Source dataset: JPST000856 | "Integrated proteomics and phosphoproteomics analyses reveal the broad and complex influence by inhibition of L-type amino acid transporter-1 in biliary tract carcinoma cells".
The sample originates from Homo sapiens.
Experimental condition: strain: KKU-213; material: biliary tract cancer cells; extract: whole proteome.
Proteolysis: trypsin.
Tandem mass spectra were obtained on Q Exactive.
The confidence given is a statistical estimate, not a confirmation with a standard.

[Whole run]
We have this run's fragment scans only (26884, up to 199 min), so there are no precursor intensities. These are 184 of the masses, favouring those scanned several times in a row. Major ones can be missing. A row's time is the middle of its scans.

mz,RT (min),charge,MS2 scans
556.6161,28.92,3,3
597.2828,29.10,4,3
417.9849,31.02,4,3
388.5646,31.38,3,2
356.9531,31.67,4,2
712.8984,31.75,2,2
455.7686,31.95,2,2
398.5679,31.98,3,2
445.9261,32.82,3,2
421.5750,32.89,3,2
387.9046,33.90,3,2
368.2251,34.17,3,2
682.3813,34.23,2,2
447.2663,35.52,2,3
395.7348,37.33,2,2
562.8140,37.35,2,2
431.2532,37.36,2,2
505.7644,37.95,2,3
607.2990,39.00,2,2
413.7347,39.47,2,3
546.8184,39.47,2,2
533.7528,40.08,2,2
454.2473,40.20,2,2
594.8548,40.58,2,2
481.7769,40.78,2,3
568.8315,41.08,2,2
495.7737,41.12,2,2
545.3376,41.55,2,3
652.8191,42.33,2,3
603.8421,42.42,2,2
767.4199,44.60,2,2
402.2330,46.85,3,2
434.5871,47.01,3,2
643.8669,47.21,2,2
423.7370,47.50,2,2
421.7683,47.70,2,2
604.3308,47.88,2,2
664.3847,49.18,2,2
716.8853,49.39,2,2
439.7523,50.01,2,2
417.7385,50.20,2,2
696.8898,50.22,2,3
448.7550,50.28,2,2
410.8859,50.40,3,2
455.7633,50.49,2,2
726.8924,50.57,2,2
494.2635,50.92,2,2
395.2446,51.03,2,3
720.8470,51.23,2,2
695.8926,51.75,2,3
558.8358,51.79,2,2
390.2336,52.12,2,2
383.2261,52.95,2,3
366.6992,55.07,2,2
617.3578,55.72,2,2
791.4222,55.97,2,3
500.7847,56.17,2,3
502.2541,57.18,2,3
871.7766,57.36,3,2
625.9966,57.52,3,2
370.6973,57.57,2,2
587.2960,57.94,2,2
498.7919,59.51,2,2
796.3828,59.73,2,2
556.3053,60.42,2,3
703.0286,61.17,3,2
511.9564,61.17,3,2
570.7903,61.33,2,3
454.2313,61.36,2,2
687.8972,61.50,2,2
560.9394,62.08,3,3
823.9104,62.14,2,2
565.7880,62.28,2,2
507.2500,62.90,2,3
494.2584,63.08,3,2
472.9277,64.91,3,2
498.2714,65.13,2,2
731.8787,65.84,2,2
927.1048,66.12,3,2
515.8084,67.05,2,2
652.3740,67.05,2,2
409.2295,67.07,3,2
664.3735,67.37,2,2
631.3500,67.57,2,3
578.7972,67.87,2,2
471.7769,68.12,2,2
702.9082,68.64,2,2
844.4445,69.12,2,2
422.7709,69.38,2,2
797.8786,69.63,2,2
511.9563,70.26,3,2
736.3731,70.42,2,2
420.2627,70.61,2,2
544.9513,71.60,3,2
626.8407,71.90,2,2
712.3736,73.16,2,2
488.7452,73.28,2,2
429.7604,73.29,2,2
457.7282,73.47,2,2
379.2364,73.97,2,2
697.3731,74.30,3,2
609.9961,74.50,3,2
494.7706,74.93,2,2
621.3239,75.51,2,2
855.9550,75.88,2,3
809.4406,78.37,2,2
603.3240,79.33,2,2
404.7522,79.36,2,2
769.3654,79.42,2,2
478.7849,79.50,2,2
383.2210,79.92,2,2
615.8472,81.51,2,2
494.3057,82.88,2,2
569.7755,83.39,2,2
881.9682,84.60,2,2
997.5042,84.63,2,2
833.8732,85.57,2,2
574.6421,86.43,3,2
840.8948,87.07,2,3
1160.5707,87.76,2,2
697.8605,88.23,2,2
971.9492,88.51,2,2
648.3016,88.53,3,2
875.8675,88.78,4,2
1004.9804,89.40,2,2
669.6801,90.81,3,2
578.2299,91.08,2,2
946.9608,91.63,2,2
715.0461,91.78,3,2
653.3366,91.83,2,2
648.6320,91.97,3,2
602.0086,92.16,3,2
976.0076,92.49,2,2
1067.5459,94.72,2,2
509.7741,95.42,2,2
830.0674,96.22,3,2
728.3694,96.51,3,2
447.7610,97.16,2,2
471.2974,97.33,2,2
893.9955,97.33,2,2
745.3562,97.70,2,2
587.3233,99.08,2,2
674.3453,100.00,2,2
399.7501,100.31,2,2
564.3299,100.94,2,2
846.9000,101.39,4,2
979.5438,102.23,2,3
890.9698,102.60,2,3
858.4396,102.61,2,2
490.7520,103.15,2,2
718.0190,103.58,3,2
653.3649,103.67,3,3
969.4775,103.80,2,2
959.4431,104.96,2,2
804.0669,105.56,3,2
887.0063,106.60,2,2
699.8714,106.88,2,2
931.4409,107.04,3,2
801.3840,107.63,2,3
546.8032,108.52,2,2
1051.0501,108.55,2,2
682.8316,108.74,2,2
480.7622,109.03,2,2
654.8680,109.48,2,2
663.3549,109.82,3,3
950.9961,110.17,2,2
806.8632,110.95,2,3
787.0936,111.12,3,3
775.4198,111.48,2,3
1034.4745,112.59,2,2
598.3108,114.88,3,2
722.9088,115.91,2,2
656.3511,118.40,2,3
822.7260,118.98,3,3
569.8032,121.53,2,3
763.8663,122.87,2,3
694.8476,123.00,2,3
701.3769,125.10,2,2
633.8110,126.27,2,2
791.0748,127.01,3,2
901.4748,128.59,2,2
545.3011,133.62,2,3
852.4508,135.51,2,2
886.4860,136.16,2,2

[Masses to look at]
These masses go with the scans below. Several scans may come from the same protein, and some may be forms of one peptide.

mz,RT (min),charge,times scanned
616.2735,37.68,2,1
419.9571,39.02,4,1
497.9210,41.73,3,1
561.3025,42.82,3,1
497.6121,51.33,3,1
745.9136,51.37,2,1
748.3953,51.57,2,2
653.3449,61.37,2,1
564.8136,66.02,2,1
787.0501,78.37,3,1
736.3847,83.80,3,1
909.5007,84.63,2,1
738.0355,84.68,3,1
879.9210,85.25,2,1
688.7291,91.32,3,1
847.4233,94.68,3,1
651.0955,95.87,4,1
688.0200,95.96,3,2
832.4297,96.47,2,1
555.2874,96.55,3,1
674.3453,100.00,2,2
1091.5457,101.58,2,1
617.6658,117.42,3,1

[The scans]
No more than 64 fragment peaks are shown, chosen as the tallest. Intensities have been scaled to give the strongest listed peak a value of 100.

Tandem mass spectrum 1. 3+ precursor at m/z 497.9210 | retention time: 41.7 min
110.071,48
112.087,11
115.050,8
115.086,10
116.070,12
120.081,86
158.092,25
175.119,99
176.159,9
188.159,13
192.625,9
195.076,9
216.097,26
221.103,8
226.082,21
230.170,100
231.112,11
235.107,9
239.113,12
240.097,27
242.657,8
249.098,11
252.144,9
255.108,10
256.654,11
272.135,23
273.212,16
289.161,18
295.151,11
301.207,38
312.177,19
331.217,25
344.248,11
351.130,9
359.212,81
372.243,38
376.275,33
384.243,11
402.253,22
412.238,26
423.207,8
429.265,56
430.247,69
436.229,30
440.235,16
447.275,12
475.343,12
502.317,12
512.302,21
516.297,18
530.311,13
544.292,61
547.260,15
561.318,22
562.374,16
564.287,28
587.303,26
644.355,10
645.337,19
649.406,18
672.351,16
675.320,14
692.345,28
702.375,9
Top candidate: [TMT6plex]-EANQQQQFNR
Probability correct: 99%
Source protein: Spectrin alpha chain, non-erythrocytic 1 (SPTAN1, Q13813)
Identified fragments: 112.087 immonium R-NH3, 120.081 immonium F, 158.092 y1-NH3, 175.119 y1, 230.170 cleaved tag, 272.135 y2-NH3, 289.161 y2, 331.217 a1, 359.212 b1, 402.253 a2, 412.238 b2-H2O, 430.247 b2, 436.229 y3, 516.297 a3, 544.292 b3, 547.260 y4-NH3, 564.287 y4, 644.355 a4, 672.351 b4, 675.320 y5-NH3, 692.345 y5
Likely also present: [TMT6plex]-AAGTDGSDFQHR/3 at m/z 497.58, with 312.177 y2, 372.243 b2, 429.265 b3, 440.235 y3, 530.311 b4, 587.303 y4, 645.337 b5

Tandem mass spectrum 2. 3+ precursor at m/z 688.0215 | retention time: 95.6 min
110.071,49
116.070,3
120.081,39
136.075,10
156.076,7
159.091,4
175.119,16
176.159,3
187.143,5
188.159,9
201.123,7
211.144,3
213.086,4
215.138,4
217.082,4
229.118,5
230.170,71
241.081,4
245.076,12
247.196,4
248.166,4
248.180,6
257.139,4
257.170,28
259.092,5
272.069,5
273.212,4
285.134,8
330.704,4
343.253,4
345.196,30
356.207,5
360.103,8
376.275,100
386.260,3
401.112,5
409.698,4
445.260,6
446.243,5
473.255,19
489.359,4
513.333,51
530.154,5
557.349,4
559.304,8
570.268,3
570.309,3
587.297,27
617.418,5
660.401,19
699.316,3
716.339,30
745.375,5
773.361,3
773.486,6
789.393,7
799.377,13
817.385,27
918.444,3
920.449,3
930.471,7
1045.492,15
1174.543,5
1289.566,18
Top candidate: [TMT6plex]-DQNETLDEDLFHK[TMT6plex]
Probability correct: 99%
Source protein: Fermitin family homolog 1 (FERMT1, Q9BQL6)
Identified fragments: 110.071 immonium H, 120.081 immonium F, 187.143 int(TL-CO), 201.123 int(LD-CO), 215.138 int(TL), 217.082 int(DE-CO), 229.118 int(LD), 230.170 cleaved tag, 245.076 int(DE), 257.139 int(FH-CO), 257.170 y2^2+, 285.134 int(FH), 330.704 y3^2+, 345.196 b1, 360.103 int(DED), 376.275 y1, 445.260 a2, 473.255 b2, 513.333 y2, 559.304 a3, 570.268 b3-NH3, 587.297 b3, 660.401 y3, 699.316 b4-NH3, 716.339 b4, 773.486 y4, 789.393 a5, 799.377 b5-H2O, 817.385 b5, 930.471 b6, 1045.492 b7, 1174.543 b8, 1289.566 b9

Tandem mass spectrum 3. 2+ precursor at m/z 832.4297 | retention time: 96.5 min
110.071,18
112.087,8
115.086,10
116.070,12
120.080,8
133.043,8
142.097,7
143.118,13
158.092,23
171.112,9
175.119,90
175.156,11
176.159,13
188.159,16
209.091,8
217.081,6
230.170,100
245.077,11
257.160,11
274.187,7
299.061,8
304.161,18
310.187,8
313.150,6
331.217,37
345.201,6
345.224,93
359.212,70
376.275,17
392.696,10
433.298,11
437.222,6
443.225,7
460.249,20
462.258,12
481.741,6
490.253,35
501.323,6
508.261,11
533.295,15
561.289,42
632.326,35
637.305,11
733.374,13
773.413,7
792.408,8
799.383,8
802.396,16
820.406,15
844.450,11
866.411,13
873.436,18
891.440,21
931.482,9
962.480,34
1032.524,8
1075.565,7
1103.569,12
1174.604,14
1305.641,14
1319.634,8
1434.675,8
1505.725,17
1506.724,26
Top candidate: [TMT6plex]-EMAATSAAIEDAVR
Probability correct: 99%
Source protein: Huntingtin-interacting protein 1-related protein (HIP1R, O75146)
Identified fragments: 112.087 immonium R-NH3, 143.118 int(AV-CO), 158.092 y1-NH3, 171.112 int(AV), 175.119 y1, 217.081 int(ED-CO), 230.170 cleaved tag, 245.077 int(ED), 257.160 y2-NH3, 274.187 y2, 331.217 a1, 345.224 y3, 359.212 b1, 443.225 y4-NH3, 460.249 y4, 462.258 a2, 490.253 b2, 533.295 a3, 561.289 b3, 632.326 b4, 733.374 b5, 773.413 y7, 792.408 a6, 802.396 b6-H2O, 820.406 b6, 844.450 y8, 873.436 b7-H2O, 891.440 b7, 931.482 y9, 962.480 b8, 1032.524 y10, 1075.565 b9, 1103.569 y11, 1174.604 y12, 1305.641 y13, 1319.634 b11

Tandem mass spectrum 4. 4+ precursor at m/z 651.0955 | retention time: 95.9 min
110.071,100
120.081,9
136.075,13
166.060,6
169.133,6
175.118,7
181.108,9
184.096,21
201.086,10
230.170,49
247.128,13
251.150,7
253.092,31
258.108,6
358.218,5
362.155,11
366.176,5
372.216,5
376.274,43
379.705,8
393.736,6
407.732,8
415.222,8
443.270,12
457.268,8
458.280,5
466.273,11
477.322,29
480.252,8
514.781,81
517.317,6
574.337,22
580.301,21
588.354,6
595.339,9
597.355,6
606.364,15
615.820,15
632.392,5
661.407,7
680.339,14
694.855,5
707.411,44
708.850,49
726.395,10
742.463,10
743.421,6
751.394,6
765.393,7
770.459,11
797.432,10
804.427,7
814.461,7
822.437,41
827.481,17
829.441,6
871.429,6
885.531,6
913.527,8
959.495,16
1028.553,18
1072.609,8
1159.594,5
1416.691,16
Top candidate: [TMT6plex]-ERVEAVN[Deamidated]MAEGIIHDTETK[TMT6plex]
Probability correct: 98%
Source protein: Stress-70 protein, mitochondrial (HSPA9, P38646)
Identified fragments: 110.071 immonium H, 201.086 int(EA), 230.170 cleaved tag, 251.150 int(IH), 253.092 int(HD), 258.108 int(AEG), 366.176 int(IHD), 372.216 b4^2+, 376.274 y1, 407.732 b5^2+, 457.268 b6^2+, 477.322 y2, 480.252 y6^2+, 514.781 b7^2+, 580.301 b8^2+, 588.354 y3-H2O, 597.355 b3-NH3, 606.364 y3, 615.820 b9^2+, 680.339 b10^2+, 707.411 y4, 708.850 b11^2+, 726.395 b4-NH3, 743.421 b4, 765.393 b12^2+, 797.432 b5-NH3, 804.427 y5-H2O, 814.461 b5, 822.437 y5, 885.531 a6, 913.527 b6, 959.495 y6, 1028.553 b7, 1159.594 b8, 1416.691 b11

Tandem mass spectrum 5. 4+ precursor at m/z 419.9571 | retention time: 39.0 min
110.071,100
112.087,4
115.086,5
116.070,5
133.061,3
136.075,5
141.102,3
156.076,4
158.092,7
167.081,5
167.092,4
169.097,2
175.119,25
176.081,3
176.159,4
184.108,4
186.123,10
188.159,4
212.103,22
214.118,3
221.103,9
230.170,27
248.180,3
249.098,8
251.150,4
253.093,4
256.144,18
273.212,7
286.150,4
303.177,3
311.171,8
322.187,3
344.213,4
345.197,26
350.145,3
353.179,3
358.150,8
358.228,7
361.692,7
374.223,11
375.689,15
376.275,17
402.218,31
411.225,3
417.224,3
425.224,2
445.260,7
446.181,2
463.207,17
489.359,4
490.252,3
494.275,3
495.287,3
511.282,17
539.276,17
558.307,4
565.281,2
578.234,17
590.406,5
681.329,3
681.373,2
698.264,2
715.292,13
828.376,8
Top candidate: [TMT6plex]-DGHPNVLHDC[Carbamidomethyl]QR
Probability correct: 99%
Source protein: Huntingtin-interacting protein 1-related protein (HIP1R, O75146)
Identified fragments: 110.071 immonium H, 112.087 immonium R-NH3, 158.092 y1-NH3, 175.119 y1, 184.108 int(PN-CO), 186.123 int(NV-CO), 212.103 int(PN), 214.118 int(NV), 230.170 cleaved tag, 251.150 int(LH), 253.093 int(HD), 286.150 y2-NH3, 303.177 y2, 311.171 int(PNV), 345.197 b1, 358.150 y5^2+, 374.223 a2, 375.689 b5^2+, 402.218 b2, 425.224 b6^2+, 446.181 y3-NH3, 463.207 y3, 511.282 a3, 539.276 b3, 578.234 y4, 698.264 y5-NH3, 715.292 y5, 828.376 y6

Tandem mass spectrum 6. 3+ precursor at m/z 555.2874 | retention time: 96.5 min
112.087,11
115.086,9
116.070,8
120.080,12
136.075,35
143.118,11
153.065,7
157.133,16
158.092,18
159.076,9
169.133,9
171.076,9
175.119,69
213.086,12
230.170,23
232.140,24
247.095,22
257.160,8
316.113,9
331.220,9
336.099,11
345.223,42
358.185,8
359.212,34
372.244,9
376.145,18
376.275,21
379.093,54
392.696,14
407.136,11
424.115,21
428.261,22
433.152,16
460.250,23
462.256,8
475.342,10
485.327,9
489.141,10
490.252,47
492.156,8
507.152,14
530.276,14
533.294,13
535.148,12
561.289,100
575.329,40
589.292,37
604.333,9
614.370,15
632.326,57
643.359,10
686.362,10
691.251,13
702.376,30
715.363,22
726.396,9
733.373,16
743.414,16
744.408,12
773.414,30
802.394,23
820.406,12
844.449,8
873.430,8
The same neutral mass as scan 3, at another charge and at about the same time. Recurring here: scan 3's b4, b5, b6, y1, y3, y4, y7 and y8.
Top candidate: [TMT6plex]-EMAATSAAIEDAVR
Probability correct: 99%
Source protein: Huntingtin-interacting protein 1-related protein (HIP1R, O75146)
Identified fragments: 112.087 immonium R-NH3, 158.092 y1-NH3, 159.076 int(SA), 175.119 y1, 230.170 cleaved tag, 257.160 y2-NH3, 316.113 int(EDA), 331.220 a1, 345.223 y3, 359.212 b1, 460.250 y4, 462.256 a2, 490.252 b2, 533.294 a3, 561.289 b3, 589.292 y5, 604.333 a4, 632.326 b4, 702.376 y6, 715.363 b5-H2O, 733.373 b5, 773.414 y7, 802.394 b6-H2O, 820.406 b6, 844.449 y8, 873.430 b7-H2O

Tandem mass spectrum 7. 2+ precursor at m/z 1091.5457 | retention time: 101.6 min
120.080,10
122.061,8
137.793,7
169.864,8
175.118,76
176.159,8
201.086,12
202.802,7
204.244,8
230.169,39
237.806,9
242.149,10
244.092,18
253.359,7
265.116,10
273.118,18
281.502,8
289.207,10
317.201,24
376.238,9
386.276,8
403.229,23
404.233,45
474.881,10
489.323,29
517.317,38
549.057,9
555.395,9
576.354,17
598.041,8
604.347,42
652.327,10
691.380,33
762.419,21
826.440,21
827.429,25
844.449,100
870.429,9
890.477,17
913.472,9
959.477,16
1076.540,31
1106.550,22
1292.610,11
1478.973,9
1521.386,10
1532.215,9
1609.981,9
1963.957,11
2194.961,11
Top candidate: [TMT6plex]-SSLSSAQADFN[Deamidated]QLAELDR
Probability correct: 99%
Source protein: Spectrin alpha chain, non-erythrocytic 1 (SPTAN1, Q13813)
Identified fragments: 120.080 immonium F, 175.118 y1, 201.086 int(AE), 230.169 cleaved tag, 242.149 int(QL), 244.092 int(N[Deamidated]Q), 273.118 y2-NH3, 289.207 a1, 317.201 b1, 376.238 a2, 403.229 y3, 404.233 b2, 489.323 a3, 517.317 b3, 576.354 a4, 604.347 b4, 691.380 b5, 762.419 b6, 826.440 y7-H2O, 827.429 y7-NH3, 844.449 y7, 890.477 b7, 959.477 y8, 1076.540 b9, 1106.550 y9, 1292.610 y11

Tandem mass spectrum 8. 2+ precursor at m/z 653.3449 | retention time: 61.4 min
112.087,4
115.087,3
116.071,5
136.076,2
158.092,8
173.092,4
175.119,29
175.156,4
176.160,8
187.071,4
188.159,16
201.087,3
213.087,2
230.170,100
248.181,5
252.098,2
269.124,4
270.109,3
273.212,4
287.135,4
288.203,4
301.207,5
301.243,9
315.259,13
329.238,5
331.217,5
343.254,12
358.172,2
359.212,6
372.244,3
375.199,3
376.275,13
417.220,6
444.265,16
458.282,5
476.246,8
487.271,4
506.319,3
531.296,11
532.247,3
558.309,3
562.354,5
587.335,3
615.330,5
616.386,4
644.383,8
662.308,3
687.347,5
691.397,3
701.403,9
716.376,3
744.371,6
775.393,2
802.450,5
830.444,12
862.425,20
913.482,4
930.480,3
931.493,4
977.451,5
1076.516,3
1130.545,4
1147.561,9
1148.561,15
Top candidate: [TMT6plex]-VN[Deamidated]SLGETAER
Probability correct: 99%
Source protein: Spectrin alpha chain, non-erythrocytic 1 (SPTAN1, Q13813)
Identified fragments: 112.087 immonium R-NH3, 158.092 y1-NH3, 175.119 y1, 230.170 cleaved tag, 287.135 y2-NH3, 301.243 a1, 329.238 b1, 358.172 y3-NH3, 375.199 y3, 444.265 b2, 476.246 y4, 531.296 b3, 616.386 a4, 644.383 b4, 662.308 y6, 701.403 b5, 775.393 y7, 802.450 a6, 830.444 b6, 862.425 y8, 913.482 b7-H2O, 931.493 b7, 977.451 y9

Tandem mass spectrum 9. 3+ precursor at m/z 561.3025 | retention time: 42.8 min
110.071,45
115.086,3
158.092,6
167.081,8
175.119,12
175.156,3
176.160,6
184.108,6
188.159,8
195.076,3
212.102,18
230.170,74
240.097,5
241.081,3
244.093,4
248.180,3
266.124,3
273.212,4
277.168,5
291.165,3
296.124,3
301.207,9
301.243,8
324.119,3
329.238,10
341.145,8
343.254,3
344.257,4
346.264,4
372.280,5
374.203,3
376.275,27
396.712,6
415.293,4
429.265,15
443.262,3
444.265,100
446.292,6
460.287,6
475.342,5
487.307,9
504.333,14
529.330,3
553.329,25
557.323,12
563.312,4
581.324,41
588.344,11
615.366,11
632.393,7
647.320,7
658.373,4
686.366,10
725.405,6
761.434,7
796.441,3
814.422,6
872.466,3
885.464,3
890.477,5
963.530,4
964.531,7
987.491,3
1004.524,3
Top candidate: [TMT6plex]-VDHPNEEQQK[TMT6plex]
Probability correct: 99%
Source protein: Fermitin family homolog 1 (FERMT1, Q9BQL6)
Identified fragments: 110.071 immonium H, 184.108 int(PN-CO), 212.102 int(PN), 230.170 cleaved tag, 244.093 int(NE), 291.165 b3^2+, 301.243 a1, 329.238 b1, 341.145 int(PNE), 376.275 y1, 396.712 b5^2+, 444.265 b2, 487.307 y2-NH3, 504.333 y2, 553.329 a3, 563.312 b3-H2O, 581.324 b3, 615.366 y3-NH3, 632.393 y3, 761.434 y4, 872.466 y5-H2O, 890.477 y5, 987.491 y6-NH3, 1004.524 y6

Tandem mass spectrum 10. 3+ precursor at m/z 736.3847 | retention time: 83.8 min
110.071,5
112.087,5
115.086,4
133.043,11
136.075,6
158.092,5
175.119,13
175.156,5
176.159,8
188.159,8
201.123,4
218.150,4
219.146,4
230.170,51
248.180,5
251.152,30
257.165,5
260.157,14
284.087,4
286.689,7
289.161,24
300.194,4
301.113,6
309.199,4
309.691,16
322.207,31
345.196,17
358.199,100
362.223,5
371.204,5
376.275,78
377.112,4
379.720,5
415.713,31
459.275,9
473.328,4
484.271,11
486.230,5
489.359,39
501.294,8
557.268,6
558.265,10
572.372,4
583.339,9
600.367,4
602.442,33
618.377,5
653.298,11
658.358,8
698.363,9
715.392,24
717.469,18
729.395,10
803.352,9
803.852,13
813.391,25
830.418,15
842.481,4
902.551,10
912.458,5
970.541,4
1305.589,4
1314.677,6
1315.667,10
Top candidate: [TMT6plex]-DRVN[Deamidated]DVC[Carbamidomethyl]TN[Deamidated]GQDLIK[TMT6plex]
Probability correct: 99%
Source protein: Spectrin alpha chain, non-erythrocytic 1 (SPTAN1, Q13813)
Identified fragments: 112.087 immonium R-NH3, 133.043 immonium C(cam), 230.170 cleaved tag, 251.152 b2^2+, 301.113 int(N[Deamidated]GQ), 345.196 b1, 358.199 b4^2+, 371.204 int(RVN[Deamidated]), 376.275 y1, 377.112 int(C[Carbamidomethyl]TN[Deamidated]), 415.713 b5^2+, 484.271 b2-NH3, 486.230 int(RVN[Deamidated]D), 489.359 y2, 501.294 b2, 572.372 a3, 583.339 b3-NH3, 600.367 b3, 602.442 y3, 653.298 b9^2+, 698.363 b4-NH3, 715.392 b4, 717.469 y4, 803.352 b12^2+, 803.852 b12^2+ isotope, 813.391 b5-NH3, 830.418 b5, 902.551 y6, 912.458 b6-NH3, 1305.589 b9

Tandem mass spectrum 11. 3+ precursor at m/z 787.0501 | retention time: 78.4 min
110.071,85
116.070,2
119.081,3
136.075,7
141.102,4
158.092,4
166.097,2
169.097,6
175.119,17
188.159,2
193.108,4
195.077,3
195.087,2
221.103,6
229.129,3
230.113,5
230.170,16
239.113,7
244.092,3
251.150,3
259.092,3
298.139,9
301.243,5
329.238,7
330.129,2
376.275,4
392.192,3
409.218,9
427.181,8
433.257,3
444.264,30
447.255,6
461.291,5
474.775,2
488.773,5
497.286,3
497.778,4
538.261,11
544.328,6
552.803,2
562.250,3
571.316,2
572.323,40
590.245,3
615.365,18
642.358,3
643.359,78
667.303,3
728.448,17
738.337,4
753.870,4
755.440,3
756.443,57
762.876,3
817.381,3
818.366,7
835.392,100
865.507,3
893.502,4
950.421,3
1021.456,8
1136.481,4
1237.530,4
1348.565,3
Top candidate: [TMT6plex]-VDQALHTQTDADPAEEYAR
Probability correct: 99%
Source protein: Thimet oligopeptidase (THOP1, P52888)
Identified fragments: 110.071 immonium H, 136.075 immonium Y, 141.102 int(PA-CO), 158.092 y1-NH3, 169.097 int(PA), 175.119 y1, 221.103 int(HT-H2O), 229.129 y2-NH3, 230.113 int(TQ), 230.170 cleaved tag, 239.113 int(HT), 244.092 int(DQ), 251.150 int(LH), 259.092 int(EE), 298.139 int(PAE), 301.243 a1, 329.238 b1, 330.129 int(AEE), 392.192 y3-NH3, 409.218 y3, 427.181 int(PAEE), 444.264 b2, 447.255 b6^2+, 488.773 b7-H2O^2+, 497.778 b7^2+, 538.261 y4, 544.328 a3, 552.803 b8-H2O^2+, 572.323 b3, 590.245 int(PAEEY), 615.365 a4, 643.359 b4, 667.303 y5, 728.448 a5, 738.337 y6, 753.870 b12-H2O^2+, 756.443 b5, 762.876 b12^2+, 817.381 y7-H2O, 818.366 y7-NH3, 835.392 y7, 865.507 a6, 893.502 b6, 950.421 y8, 1021.456 y9, 1136.481 y10, 1237.530 y11, 1348.565 y12-NH3

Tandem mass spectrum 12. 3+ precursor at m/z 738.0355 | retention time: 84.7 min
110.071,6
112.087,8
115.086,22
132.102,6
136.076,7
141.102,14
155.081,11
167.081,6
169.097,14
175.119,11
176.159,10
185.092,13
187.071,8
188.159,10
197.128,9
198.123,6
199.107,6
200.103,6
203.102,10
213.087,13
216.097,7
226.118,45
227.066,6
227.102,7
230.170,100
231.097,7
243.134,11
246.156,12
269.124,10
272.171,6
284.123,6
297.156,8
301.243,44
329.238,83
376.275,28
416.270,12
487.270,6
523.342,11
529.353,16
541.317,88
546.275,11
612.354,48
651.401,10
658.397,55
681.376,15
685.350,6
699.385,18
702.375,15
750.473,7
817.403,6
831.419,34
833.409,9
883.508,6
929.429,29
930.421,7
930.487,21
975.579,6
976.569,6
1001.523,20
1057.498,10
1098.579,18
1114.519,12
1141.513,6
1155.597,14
Top candidate: [TMT6plex]-VPDASQDDGPAVERPSTEL
Probability correct: 99%
Source protein: Prostaglandin G/H synthase 1 (PTGS1, P23219)
Identified fragments: 112.087 immonium R-NH3, 132.102 y1, 141.102 int(PA-CO), 155.081 int(GP), 167.081 int(PS-H2O), 169.097 int(PA), 185.092 int(PS), 187.071 int(DA), 203.102 int(TE-CO), 213.087 int(PD), 216.097 int(SQ), 226.118 int(GPA), 230.170 cleaved tag, 231.097 int(TE), 243.134 y2-H2O, 284.123 int(PDA), 301.243 a1, 329.238 b1, 541.317 b3, 546.275 y5, 612.354 b4, 681.376 b5-H2O, 685.350 y6-NH3, 699.385 b5, 702.375 y6, 831.419 y7, 930.487 y8, 1001.523 y9, 1057.498 b8, 1098.579 y10, 1114.519 b9, 1155.597 y11

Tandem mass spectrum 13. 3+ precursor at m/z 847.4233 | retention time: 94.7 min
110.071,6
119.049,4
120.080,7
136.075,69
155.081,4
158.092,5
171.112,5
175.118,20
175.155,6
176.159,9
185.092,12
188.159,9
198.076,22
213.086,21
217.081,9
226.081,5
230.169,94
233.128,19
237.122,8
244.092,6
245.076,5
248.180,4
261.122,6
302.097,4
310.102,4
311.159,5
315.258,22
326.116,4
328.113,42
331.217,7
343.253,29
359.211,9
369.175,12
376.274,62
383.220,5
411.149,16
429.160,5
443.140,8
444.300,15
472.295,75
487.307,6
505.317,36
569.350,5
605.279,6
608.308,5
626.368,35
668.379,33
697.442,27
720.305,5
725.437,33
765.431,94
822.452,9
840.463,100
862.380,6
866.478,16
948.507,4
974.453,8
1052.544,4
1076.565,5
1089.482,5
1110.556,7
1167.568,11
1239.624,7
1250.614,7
Top candidate: [TMT6plex]-IEPGVDPDDTYNETPYEK[TMT6plex]
Probability correct: 99%
Source protein: Aminopeptidase B (RNPEP, Q9H4A4)
Identified fragments: 136.075 immonium Y, 155.081 int(PG), 185.092 int(DP-CO), 213.086 int(DP), 217.081 int(DT), 226.081 int(NE-H2O), 230.169 cleaved tag, 233.128 int(PY-CO), 244.092 int(NE), 261.122 int(PY), 315.258 a1, 328.113 int(DPD), 343.253 b1, 369.175 int(PGVD), 376.274 y1, 383.220 y4^2+, 429.160 int(PDDT), 443.140 int(DPDD), 444.300 a2, 472.295 b2, 487.307 y2-H2O, 505.317 y2, 569.350 b3, 626.368 b4, 668.379 y3, 697.442 a5, 725.437 b5, 765.431 y4, 822.452 b6-H2O, 840.463 b6, 866.478 y5, 1052.544 b8, 1167.568 b9, 1250.614 b10-H2O

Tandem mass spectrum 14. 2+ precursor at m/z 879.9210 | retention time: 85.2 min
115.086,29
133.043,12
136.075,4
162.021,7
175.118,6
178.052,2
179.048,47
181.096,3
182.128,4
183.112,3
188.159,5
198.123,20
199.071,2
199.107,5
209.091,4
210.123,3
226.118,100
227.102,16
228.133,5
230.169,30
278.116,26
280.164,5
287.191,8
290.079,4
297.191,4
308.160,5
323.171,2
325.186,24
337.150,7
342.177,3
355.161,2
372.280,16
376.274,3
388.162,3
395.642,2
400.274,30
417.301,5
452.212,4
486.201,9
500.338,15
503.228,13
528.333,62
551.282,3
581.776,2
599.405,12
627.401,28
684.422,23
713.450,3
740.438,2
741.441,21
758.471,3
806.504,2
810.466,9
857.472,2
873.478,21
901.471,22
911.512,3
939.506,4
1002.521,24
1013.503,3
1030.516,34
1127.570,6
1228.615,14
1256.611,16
Top candidate: [TMT6plex]-GLQVGGC[Carbamidomethyl]EPEPQVC[Carbamidomethyl]
Probability correct: 99%
Source protein: Thimet oligopeptidase (THOP1, P52888)
Identified fragments: 133.043 immonium C(cam), 179.048 y1, 198.123 int(PQ-CO), 199.107 int(EP-CO), 209.091 int(EP-H2O), 226.118 int(PQ), 227.102 int(EP), 228.133 int(QV), 230.169 cleaved tag, 278.116 y2, 287.191 b1, 290.079 int(C[Carbamidomethyl]E), 325.186 int(PQV), 337.150 int(EPQ-H2O), 342.177 int(QVGG), 355.161 int(EPQ), 372.280 a2, 388.162 y3-H2O, 400.274 b2, 452.212 int(PEPQ), 486.201 y4-NH3, 500.338 a3, 503.228 y4, 528.333 b3, 551.282 int(PEPQV), 599.405 a4, 627.401 b4, 684.422 b5, 713.450 a6, 741.441 b6, 873.478 a7, 901.471 b7, 1002.521 a8, 1030.516 b8, 1127.570 b9, 1228.615 a10, 1256.611 b10

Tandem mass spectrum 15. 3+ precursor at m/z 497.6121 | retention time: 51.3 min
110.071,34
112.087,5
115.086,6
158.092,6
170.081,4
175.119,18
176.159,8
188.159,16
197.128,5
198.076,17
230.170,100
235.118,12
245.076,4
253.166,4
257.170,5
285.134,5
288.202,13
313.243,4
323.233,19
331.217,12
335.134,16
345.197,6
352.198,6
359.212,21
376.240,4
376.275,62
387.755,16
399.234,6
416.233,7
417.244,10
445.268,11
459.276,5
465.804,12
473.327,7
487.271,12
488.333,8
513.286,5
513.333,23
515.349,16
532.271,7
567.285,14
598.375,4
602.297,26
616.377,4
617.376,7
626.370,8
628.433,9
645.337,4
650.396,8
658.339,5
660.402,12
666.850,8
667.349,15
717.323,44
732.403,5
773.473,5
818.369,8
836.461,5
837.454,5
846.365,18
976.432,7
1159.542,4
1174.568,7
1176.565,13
Top candidate: [TMT6plex]-EQDDELRK[TMT6plex]
Probability correct: 99%
Source protein: Plakophilin-3 (PKP3, Q9Y446)
Identified fragments: 112.087 immonium R-NH3, 230.170 cleaved tag, 323.233 y3^2+, 331.217 a1, 359.212 b1, 376.275 y1, 387.755 y4^2+, 399.234 int(ELR), 445.268 y5^2+, 459.276 a2, 487.271 b2, 515.349 y2-NH3, 602.297 b3, 628.433 y3-NH3, 717.323 b4, 818.369 a5, 846.365 b5

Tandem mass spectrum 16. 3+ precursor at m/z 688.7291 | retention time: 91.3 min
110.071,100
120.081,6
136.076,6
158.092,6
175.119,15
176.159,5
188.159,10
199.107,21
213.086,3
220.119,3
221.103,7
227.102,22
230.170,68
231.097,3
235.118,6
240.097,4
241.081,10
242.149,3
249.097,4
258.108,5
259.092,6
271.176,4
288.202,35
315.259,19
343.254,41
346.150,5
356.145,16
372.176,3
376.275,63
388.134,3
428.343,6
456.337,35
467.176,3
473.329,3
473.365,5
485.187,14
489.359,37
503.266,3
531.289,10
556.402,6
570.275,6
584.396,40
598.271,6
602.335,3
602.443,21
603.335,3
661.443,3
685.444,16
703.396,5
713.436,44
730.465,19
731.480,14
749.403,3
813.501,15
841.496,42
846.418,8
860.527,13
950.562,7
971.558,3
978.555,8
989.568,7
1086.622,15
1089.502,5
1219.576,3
Top candidate: [TMT6plex]-LIQEQHPEEELIK[TMT6plex]
Probability correct: 99%
Source protein: Spectrin alpha chain, non-erythrocytic 1 (SPTAN1, Q13813)
Identified fragments: 110.071 immonium H, 199.107 int(PE-CO), 227.102 int(PE), 230.170 cleaved tag, 231.097 int(EE-CO), 235.118 int(HP), 240.097 int(QE-H2O), 241.081 int(EE-H2O), 242.149 int(IQ), 258.108 int(QE), 259.092 int(EE), 315.259 a1, 343.254 b1, 356.145 int(PEE), 372.176 int(EEL), 376.275 y1, 388.134 int(EEE), 428.343 a2, 456.337 b2, 485.187 int(PEEE), 489.359 y2, 556.402 a3, 584.396 b3, 598.271 int(PEEEL), 602.443 y3, 603.335 y8-H2O^2+, 685.444 a4, 713.436 b4, 731.480 y4, 813.501 a5, 841.496 b5, 860.527 y5, 950.562 a6, 971.558 y6-H2O, 978.555 b6, 989.568 y6, 1086.622 y7

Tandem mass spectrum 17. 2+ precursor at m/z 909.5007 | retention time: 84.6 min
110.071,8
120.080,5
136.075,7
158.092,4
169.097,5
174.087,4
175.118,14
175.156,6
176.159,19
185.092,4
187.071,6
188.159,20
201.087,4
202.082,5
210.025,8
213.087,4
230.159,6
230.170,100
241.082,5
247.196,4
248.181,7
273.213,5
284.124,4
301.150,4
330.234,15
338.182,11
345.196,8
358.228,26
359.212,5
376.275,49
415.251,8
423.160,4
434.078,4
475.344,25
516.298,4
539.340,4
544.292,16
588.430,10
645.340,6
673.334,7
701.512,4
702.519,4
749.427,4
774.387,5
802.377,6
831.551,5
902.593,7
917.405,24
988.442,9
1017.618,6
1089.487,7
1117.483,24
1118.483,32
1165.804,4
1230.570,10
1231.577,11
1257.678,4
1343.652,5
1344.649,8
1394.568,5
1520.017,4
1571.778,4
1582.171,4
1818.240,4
Top candidate: [TMT6plex]-QGEEEDAEIIVK[TMT6plex]
Probability correct: 99%
Source protein: Poly(U)-binding-splicing factor PUF60 (PUF60, Q9UHX1)
Identified fragments: 230.170 cleaved tag, 330.234 a1, 358.228 b1, 376.275 y1, 415.251 b2, 475.344 y2, 516.298 a3, 544.292 b3, 588.430 y3, 645.340 a4, 673.334 b4, 701.512 y4, 774.387 a5, 802.377 b5, 917.405 b6, 988.442 b7, 1089.487 a8, 1117.483 b8, 1118.483 b8 isotope, 1230.570 b9, 1231.577 b9 isotope, 1257.678 y9-NH3, 1343.652 b10

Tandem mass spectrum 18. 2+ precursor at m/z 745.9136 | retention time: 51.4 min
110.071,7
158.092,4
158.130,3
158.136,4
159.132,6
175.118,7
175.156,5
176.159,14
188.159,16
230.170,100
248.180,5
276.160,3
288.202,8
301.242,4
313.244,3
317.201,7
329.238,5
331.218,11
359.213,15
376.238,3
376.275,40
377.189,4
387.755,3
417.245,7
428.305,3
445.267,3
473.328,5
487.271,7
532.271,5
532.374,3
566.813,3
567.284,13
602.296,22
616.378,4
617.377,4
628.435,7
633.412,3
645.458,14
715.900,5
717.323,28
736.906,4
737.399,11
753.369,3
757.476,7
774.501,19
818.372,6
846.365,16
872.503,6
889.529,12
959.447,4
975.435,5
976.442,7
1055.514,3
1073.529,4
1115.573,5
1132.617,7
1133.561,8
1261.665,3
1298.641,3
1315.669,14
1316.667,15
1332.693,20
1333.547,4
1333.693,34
Same neutral mass as scan 15, at another charge and at about the same time. Shared peaks include scan 15's b1, b2, b3, b4, b5, y1, y4^2+ and y5^2+.
Top candidate: [TMT6plex]-EQDDELRK[TMT6plex]
Probability correct: 99%
Source protein: Plakophilin-3 (PKP3, Q9Y446)
Identified fragments: 230.170 cleaved tag, 331.218 a1, 359.213 b1, 376.275 y1, 387.755 y4^2+, 445.267 y5^2+, 487.271 b2, 532.374 y2, 566.813 y7^2+, 602.296 b3, 628.435 y3-NH3, 645.458 y3, 717.323 b4, 736.906 precursor-H2O^2+, 737.399 precursor-NH3^2+, 757.476 y4-NH3, 774.501 y4, 818.372 a5, 846.365 b5, 872.503 y5-NH3, 889.529 y5, 959.447 b6, 1132.617 y7

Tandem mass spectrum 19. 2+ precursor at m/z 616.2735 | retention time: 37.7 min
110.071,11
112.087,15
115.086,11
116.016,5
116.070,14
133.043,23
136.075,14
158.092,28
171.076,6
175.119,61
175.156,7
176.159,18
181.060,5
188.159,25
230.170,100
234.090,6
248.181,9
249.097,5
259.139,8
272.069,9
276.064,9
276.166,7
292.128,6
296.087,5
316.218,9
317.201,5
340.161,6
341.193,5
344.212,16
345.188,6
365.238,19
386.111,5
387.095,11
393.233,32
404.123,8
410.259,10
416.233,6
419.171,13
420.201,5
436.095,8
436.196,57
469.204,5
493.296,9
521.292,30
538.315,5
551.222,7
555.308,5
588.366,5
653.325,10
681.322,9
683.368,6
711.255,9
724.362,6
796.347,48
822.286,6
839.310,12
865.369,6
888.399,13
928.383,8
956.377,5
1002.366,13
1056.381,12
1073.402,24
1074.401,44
Top candidate: [TMT6plex]-YQC[Carbamidomethyl]DC[Carbamidomethyl]TR
Probability correct: 99%
Source protein: Prostaglandin G/H synthase 1 (PTGS1, P23219)
Identified fragments: 112.087 immonium R-NH3, 133.043 immonium C(cam), 136.075 immonium Y, 158.092 y1-NH3, 175.119 y1, 230.170 cleaved tag, 259.139 y2-NH3, 276.064 int(C[Carbamidomethyl]D), 276.166 y2, 365.238 a1, 393.233 b1, 404.123 int(QC[Carbamidomethyl]D), 419.171 y3-NH3, 436.095 int(C[Carbamidomethyl]DC[Carbamidomethyl]), 436.196 y3, 493.296 a2, 521.292 b2, 551.222 y4, 653.325 a3, 681.322 b3, 711.255 y5, 796.347 b4, 822.286 y6-NH3, 839.310 y6, 928.383 a5, 956.377 b5
Likely also present: [TMT6plex]-NPGGQEMNR/2 at m/z 616.30, with 420.201 y3, 555.308 b4, 683.368 b5, 888.399 y8

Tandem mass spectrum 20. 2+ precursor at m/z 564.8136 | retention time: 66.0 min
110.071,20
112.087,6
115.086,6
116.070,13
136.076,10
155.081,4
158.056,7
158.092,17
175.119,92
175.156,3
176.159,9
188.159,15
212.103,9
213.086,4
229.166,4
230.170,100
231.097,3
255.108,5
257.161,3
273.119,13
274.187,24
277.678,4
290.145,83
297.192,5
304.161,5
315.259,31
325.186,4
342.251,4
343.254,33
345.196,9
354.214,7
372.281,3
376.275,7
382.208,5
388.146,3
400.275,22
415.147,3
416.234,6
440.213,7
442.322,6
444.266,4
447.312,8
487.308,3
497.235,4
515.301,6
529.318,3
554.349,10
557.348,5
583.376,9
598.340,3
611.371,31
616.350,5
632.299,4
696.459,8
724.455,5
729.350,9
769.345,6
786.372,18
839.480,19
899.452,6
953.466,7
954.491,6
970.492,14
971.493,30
Top candidate: [TMT6plex]-LGPGGLDDR
Probability correct: 99%
Source protein: Plakophilin-3 (PKP3, Q9Y446)
Identified fragments: 112.087 immonium R-NH3, 155.081 int(GP), 158.092 y1-NH3, 175.119 y1, 212.103 int(GPG), 230.170 cleaved tag, 273.119 y2-NH3, 290.145 y2, 315.259 a1, 325.186 int(PGGL), 343.254 b1, 372.281 a2, 388.146 y3-NH3, 400.275 b2, 440.213 int(PGGLD), 554.349 b4, 583.376 a5, 611.371 b5, 632.299 y6, 696.459 a6, 724.455 b6, 729.350 y7, 769.345 y8-NH3, 786.372 y8, 839.480 b7

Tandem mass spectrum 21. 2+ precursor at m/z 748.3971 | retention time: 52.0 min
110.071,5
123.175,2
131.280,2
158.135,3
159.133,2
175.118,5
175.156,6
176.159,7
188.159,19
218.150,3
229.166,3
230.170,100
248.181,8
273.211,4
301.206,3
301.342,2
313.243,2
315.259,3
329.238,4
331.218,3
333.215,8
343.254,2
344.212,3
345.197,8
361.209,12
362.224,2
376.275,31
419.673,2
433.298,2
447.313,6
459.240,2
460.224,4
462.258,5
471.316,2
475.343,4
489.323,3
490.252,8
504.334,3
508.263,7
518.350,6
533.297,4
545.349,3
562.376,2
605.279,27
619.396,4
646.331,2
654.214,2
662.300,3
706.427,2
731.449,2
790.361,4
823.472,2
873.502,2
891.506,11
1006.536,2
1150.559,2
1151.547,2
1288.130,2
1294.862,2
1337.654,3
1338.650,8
Top candidate: [TMT6plex]-MEN[Deamidated]GQSTAAK[TMT6plex]
Probability correct: 99%
Source protein: Poly(U)-binding-splicing factor PUF60 (PUF60, Q9UHX1)
Identified fragments: 230.170 cleaved tag, 333.215 a1, 361.209 b1, 376.275 y1, 447.313 y2, 462.258 a2, 490.252 b2, 518.350 y3, 605.279 b3, 619.396 y4, 662.300 b4, 706.427 y5, 790.361 b5, 873.502 y7-H2O, 891.506 y7, 1006.536 y8

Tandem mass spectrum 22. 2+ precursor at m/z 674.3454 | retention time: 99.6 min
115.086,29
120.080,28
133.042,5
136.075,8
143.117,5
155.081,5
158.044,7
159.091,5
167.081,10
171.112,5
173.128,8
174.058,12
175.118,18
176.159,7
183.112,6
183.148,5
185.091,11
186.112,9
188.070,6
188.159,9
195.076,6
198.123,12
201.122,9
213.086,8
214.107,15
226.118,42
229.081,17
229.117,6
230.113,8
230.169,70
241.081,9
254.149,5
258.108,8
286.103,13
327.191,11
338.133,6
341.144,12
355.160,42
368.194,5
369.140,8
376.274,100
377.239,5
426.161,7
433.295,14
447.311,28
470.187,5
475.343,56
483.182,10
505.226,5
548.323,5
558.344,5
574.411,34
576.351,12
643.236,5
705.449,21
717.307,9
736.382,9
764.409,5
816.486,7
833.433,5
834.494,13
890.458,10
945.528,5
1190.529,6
Top candidate: [Acetyl]-MDPQEMVVK[TMT6plex]
Probability correct: 99%
Source protein: Cysteine-rich tail protein 1 (CYSRT1, A8MQ03)
Identified fragments: 174.058 b1, 230.169 cleaved tag, 341.144 int(DPQ), 355.160 int(PQE), 376.274 y1, 470.187 int(DPQE), 475.343 y2, 574.411 y3, 643.236 b5, 705.449 y4, 816.486 y5-H2O, 834.494 y5, 945.528 y6-NH3

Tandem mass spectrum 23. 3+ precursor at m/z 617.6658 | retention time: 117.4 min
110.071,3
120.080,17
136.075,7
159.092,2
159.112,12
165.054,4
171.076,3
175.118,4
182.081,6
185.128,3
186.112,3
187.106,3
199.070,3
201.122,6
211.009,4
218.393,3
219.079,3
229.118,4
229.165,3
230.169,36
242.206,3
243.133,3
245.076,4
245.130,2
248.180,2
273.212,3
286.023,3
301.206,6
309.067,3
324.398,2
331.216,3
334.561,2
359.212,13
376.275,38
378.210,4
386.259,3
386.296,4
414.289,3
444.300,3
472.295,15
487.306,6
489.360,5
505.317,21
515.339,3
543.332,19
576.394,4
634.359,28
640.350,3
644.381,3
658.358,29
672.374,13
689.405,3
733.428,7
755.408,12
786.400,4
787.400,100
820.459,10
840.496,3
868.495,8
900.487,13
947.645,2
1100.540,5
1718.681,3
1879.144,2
Top candidate: [TMT6plex]-ELAEDIMSVEEK[TMT6plex]
Probability correct: 99%
Source protein: Tetratricopeptide repeat protein 19, mitochondrial (TTC19, Q6DKK2)
Identified fragments: 159.112 int(SV-CO), 185.128 int(LA), 187.106 int(SV), 201.122 int(DI-CO), 219.079 int(MS), 229.118 int(DI), 230.169 cleaved tag, 245.076 int(ED), 245.130 int(IM), 331.216 a1, 359.212 b1, 376.275 y1, 444.300 a2, 472.295 b2, 487.306 y2-H2O, 505.317 y2, 515.339 a3, 543.332 b3, 634.359 y3, 644.381 a4, 672.374 b4, 733.428 y4, 787.400 b5, 820.459 y5, 900.487 b6, 1100.540 b8-H2O

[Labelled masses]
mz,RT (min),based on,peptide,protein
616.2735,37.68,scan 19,[TMT6plex]-YQC[Carbamidomethyl]DC[Carbamidomethyl]TR,PTGS1
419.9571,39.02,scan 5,[TMT6plex]-DGHPNVLHDC[Carbamidomethyl]QR,HIP1R
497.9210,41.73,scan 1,[TMT6plex]-EANQQQQFNR,SPTAN1
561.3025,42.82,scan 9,[TMT6plex]-VDHPNEEQQK[TMT6plex],FERMT1
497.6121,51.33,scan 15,[TMT6plex]-EQDDELRK[TMT6plex],PKP3
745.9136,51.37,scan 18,[TMT6plex]-EQDDELRK[TMT6plex],PKP3
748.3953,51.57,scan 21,[TMT6plex]-MEN[Deamidated]GQSTAAK[TMT6plex],PUF60
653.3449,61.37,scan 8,[TMT6plex]-VN[Deamidated]SLGETAER,SPTAN1
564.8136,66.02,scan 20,[TMT6plex]-LGPGGLDDR,PKP3
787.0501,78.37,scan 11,[TMT6plex]-VDQALHTQTDADPAEEYAR,THOP1
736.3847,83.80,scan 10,[TMT6plex]-DRVN[Deamidated]DVC[Carbamidomethyl]TN[Deamidated]GQDLIK[TMT6plex],SPTAN1
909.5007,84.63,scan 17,[TMT6plex]-QGEEEDAEIIVK[TMT6plex],PUF60
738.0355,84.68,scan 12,[TMT6plex]-VPDASQDDGPAVERPSTEL,PTGS1
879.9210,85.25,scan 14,[TMT6plex]-GLQVGGC[Carbamidomethyl]EPEPQVC[Carbamidomethyl],THOP1
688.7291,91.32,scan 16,[TMT6plex]-LIQEQHPEEELIK[TMT6plex],SPTAN1
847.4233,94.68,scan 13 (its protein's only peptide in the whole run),[TMT6plex]-IEPGVDPDDTYNETPYEK[TMT6plex],RNPEP (rests on one peptide)
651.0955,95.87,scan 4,[TMT6plex]-ERVEAVN[Deamidated]MAEGIIHDTETK[TMT6plex],HSPA9
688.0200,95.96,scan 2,[TMT6plex]-DQNETLDEDLFHK[TMT6plex],FERMT1
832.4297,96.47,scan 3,[TMT6plex]-EMAATSAAIEDAVR,HIP1R
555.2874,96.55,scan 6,[TMT6plex]-EMAATSAAIEDAVR,HIP1R
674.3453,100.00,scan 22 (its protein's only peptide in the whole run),[Acetyl]-MDPQEMVVK[TMT6plex],CYSRT1 (rests on one peptide)
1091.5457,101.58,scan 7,[TMT6plex]-SSLSSAQADFN[Deamidated]QLAELDR,SPTAN1
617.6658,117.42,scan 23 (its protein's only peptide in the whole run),[TMT6plex]-ELAEDIMSVEEK[TMT6plex],TTC19 (rests on one peptide)

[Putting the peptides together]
- Scans 1, 7, 8, 10 and 16: 5 peptides of Spectrin alpha chain, non-erythrocytic 1 (SPTAN1, Q13813). These scans cover residues 215-227, 676-685, 1289-1298, 1924-1938 and 2138-2155 of its 2472 residues.
- Scans 2 and 9: 2 peptides of Fermitin family homolog 1 (FERMT1, Q9BQL6). These scans cover residues 18-27 and 659-671 of its 677 residues.
- Scans 3, 5 and 6: 2 peptides of Huntingtin-interacting protein 1-related protein (HIP1R, O75146). These scans cover residues 96-107 and 786-799 of its 1068 residues.
- Scans 11 and 14: 2 peptides of Thimet oligopeptidase (THOP1, P52888). These scans cover residues 560-578 and 676-689 of its 689 residues.
- Scans 12 and 19: 2 peptides of Prostaglandin G/H synthase 1 (PTGS1, P23219). These scans cover residues 54-60 and 581-599 of its 599 residues.
- Scans 15, 18 and 20: 2 peptides of Plakophilin-3 (PKP3, Q9Y446). These scans cover residues 186-194 and 414-421 of its 797 residues.
- Scans 17 and 21: 2 peptides of Poly(U)-binding-splicing factor PUF60 (PUF60, Q9UHX1). These scans cover residues 44-53 and 503-514 of its 559 residues.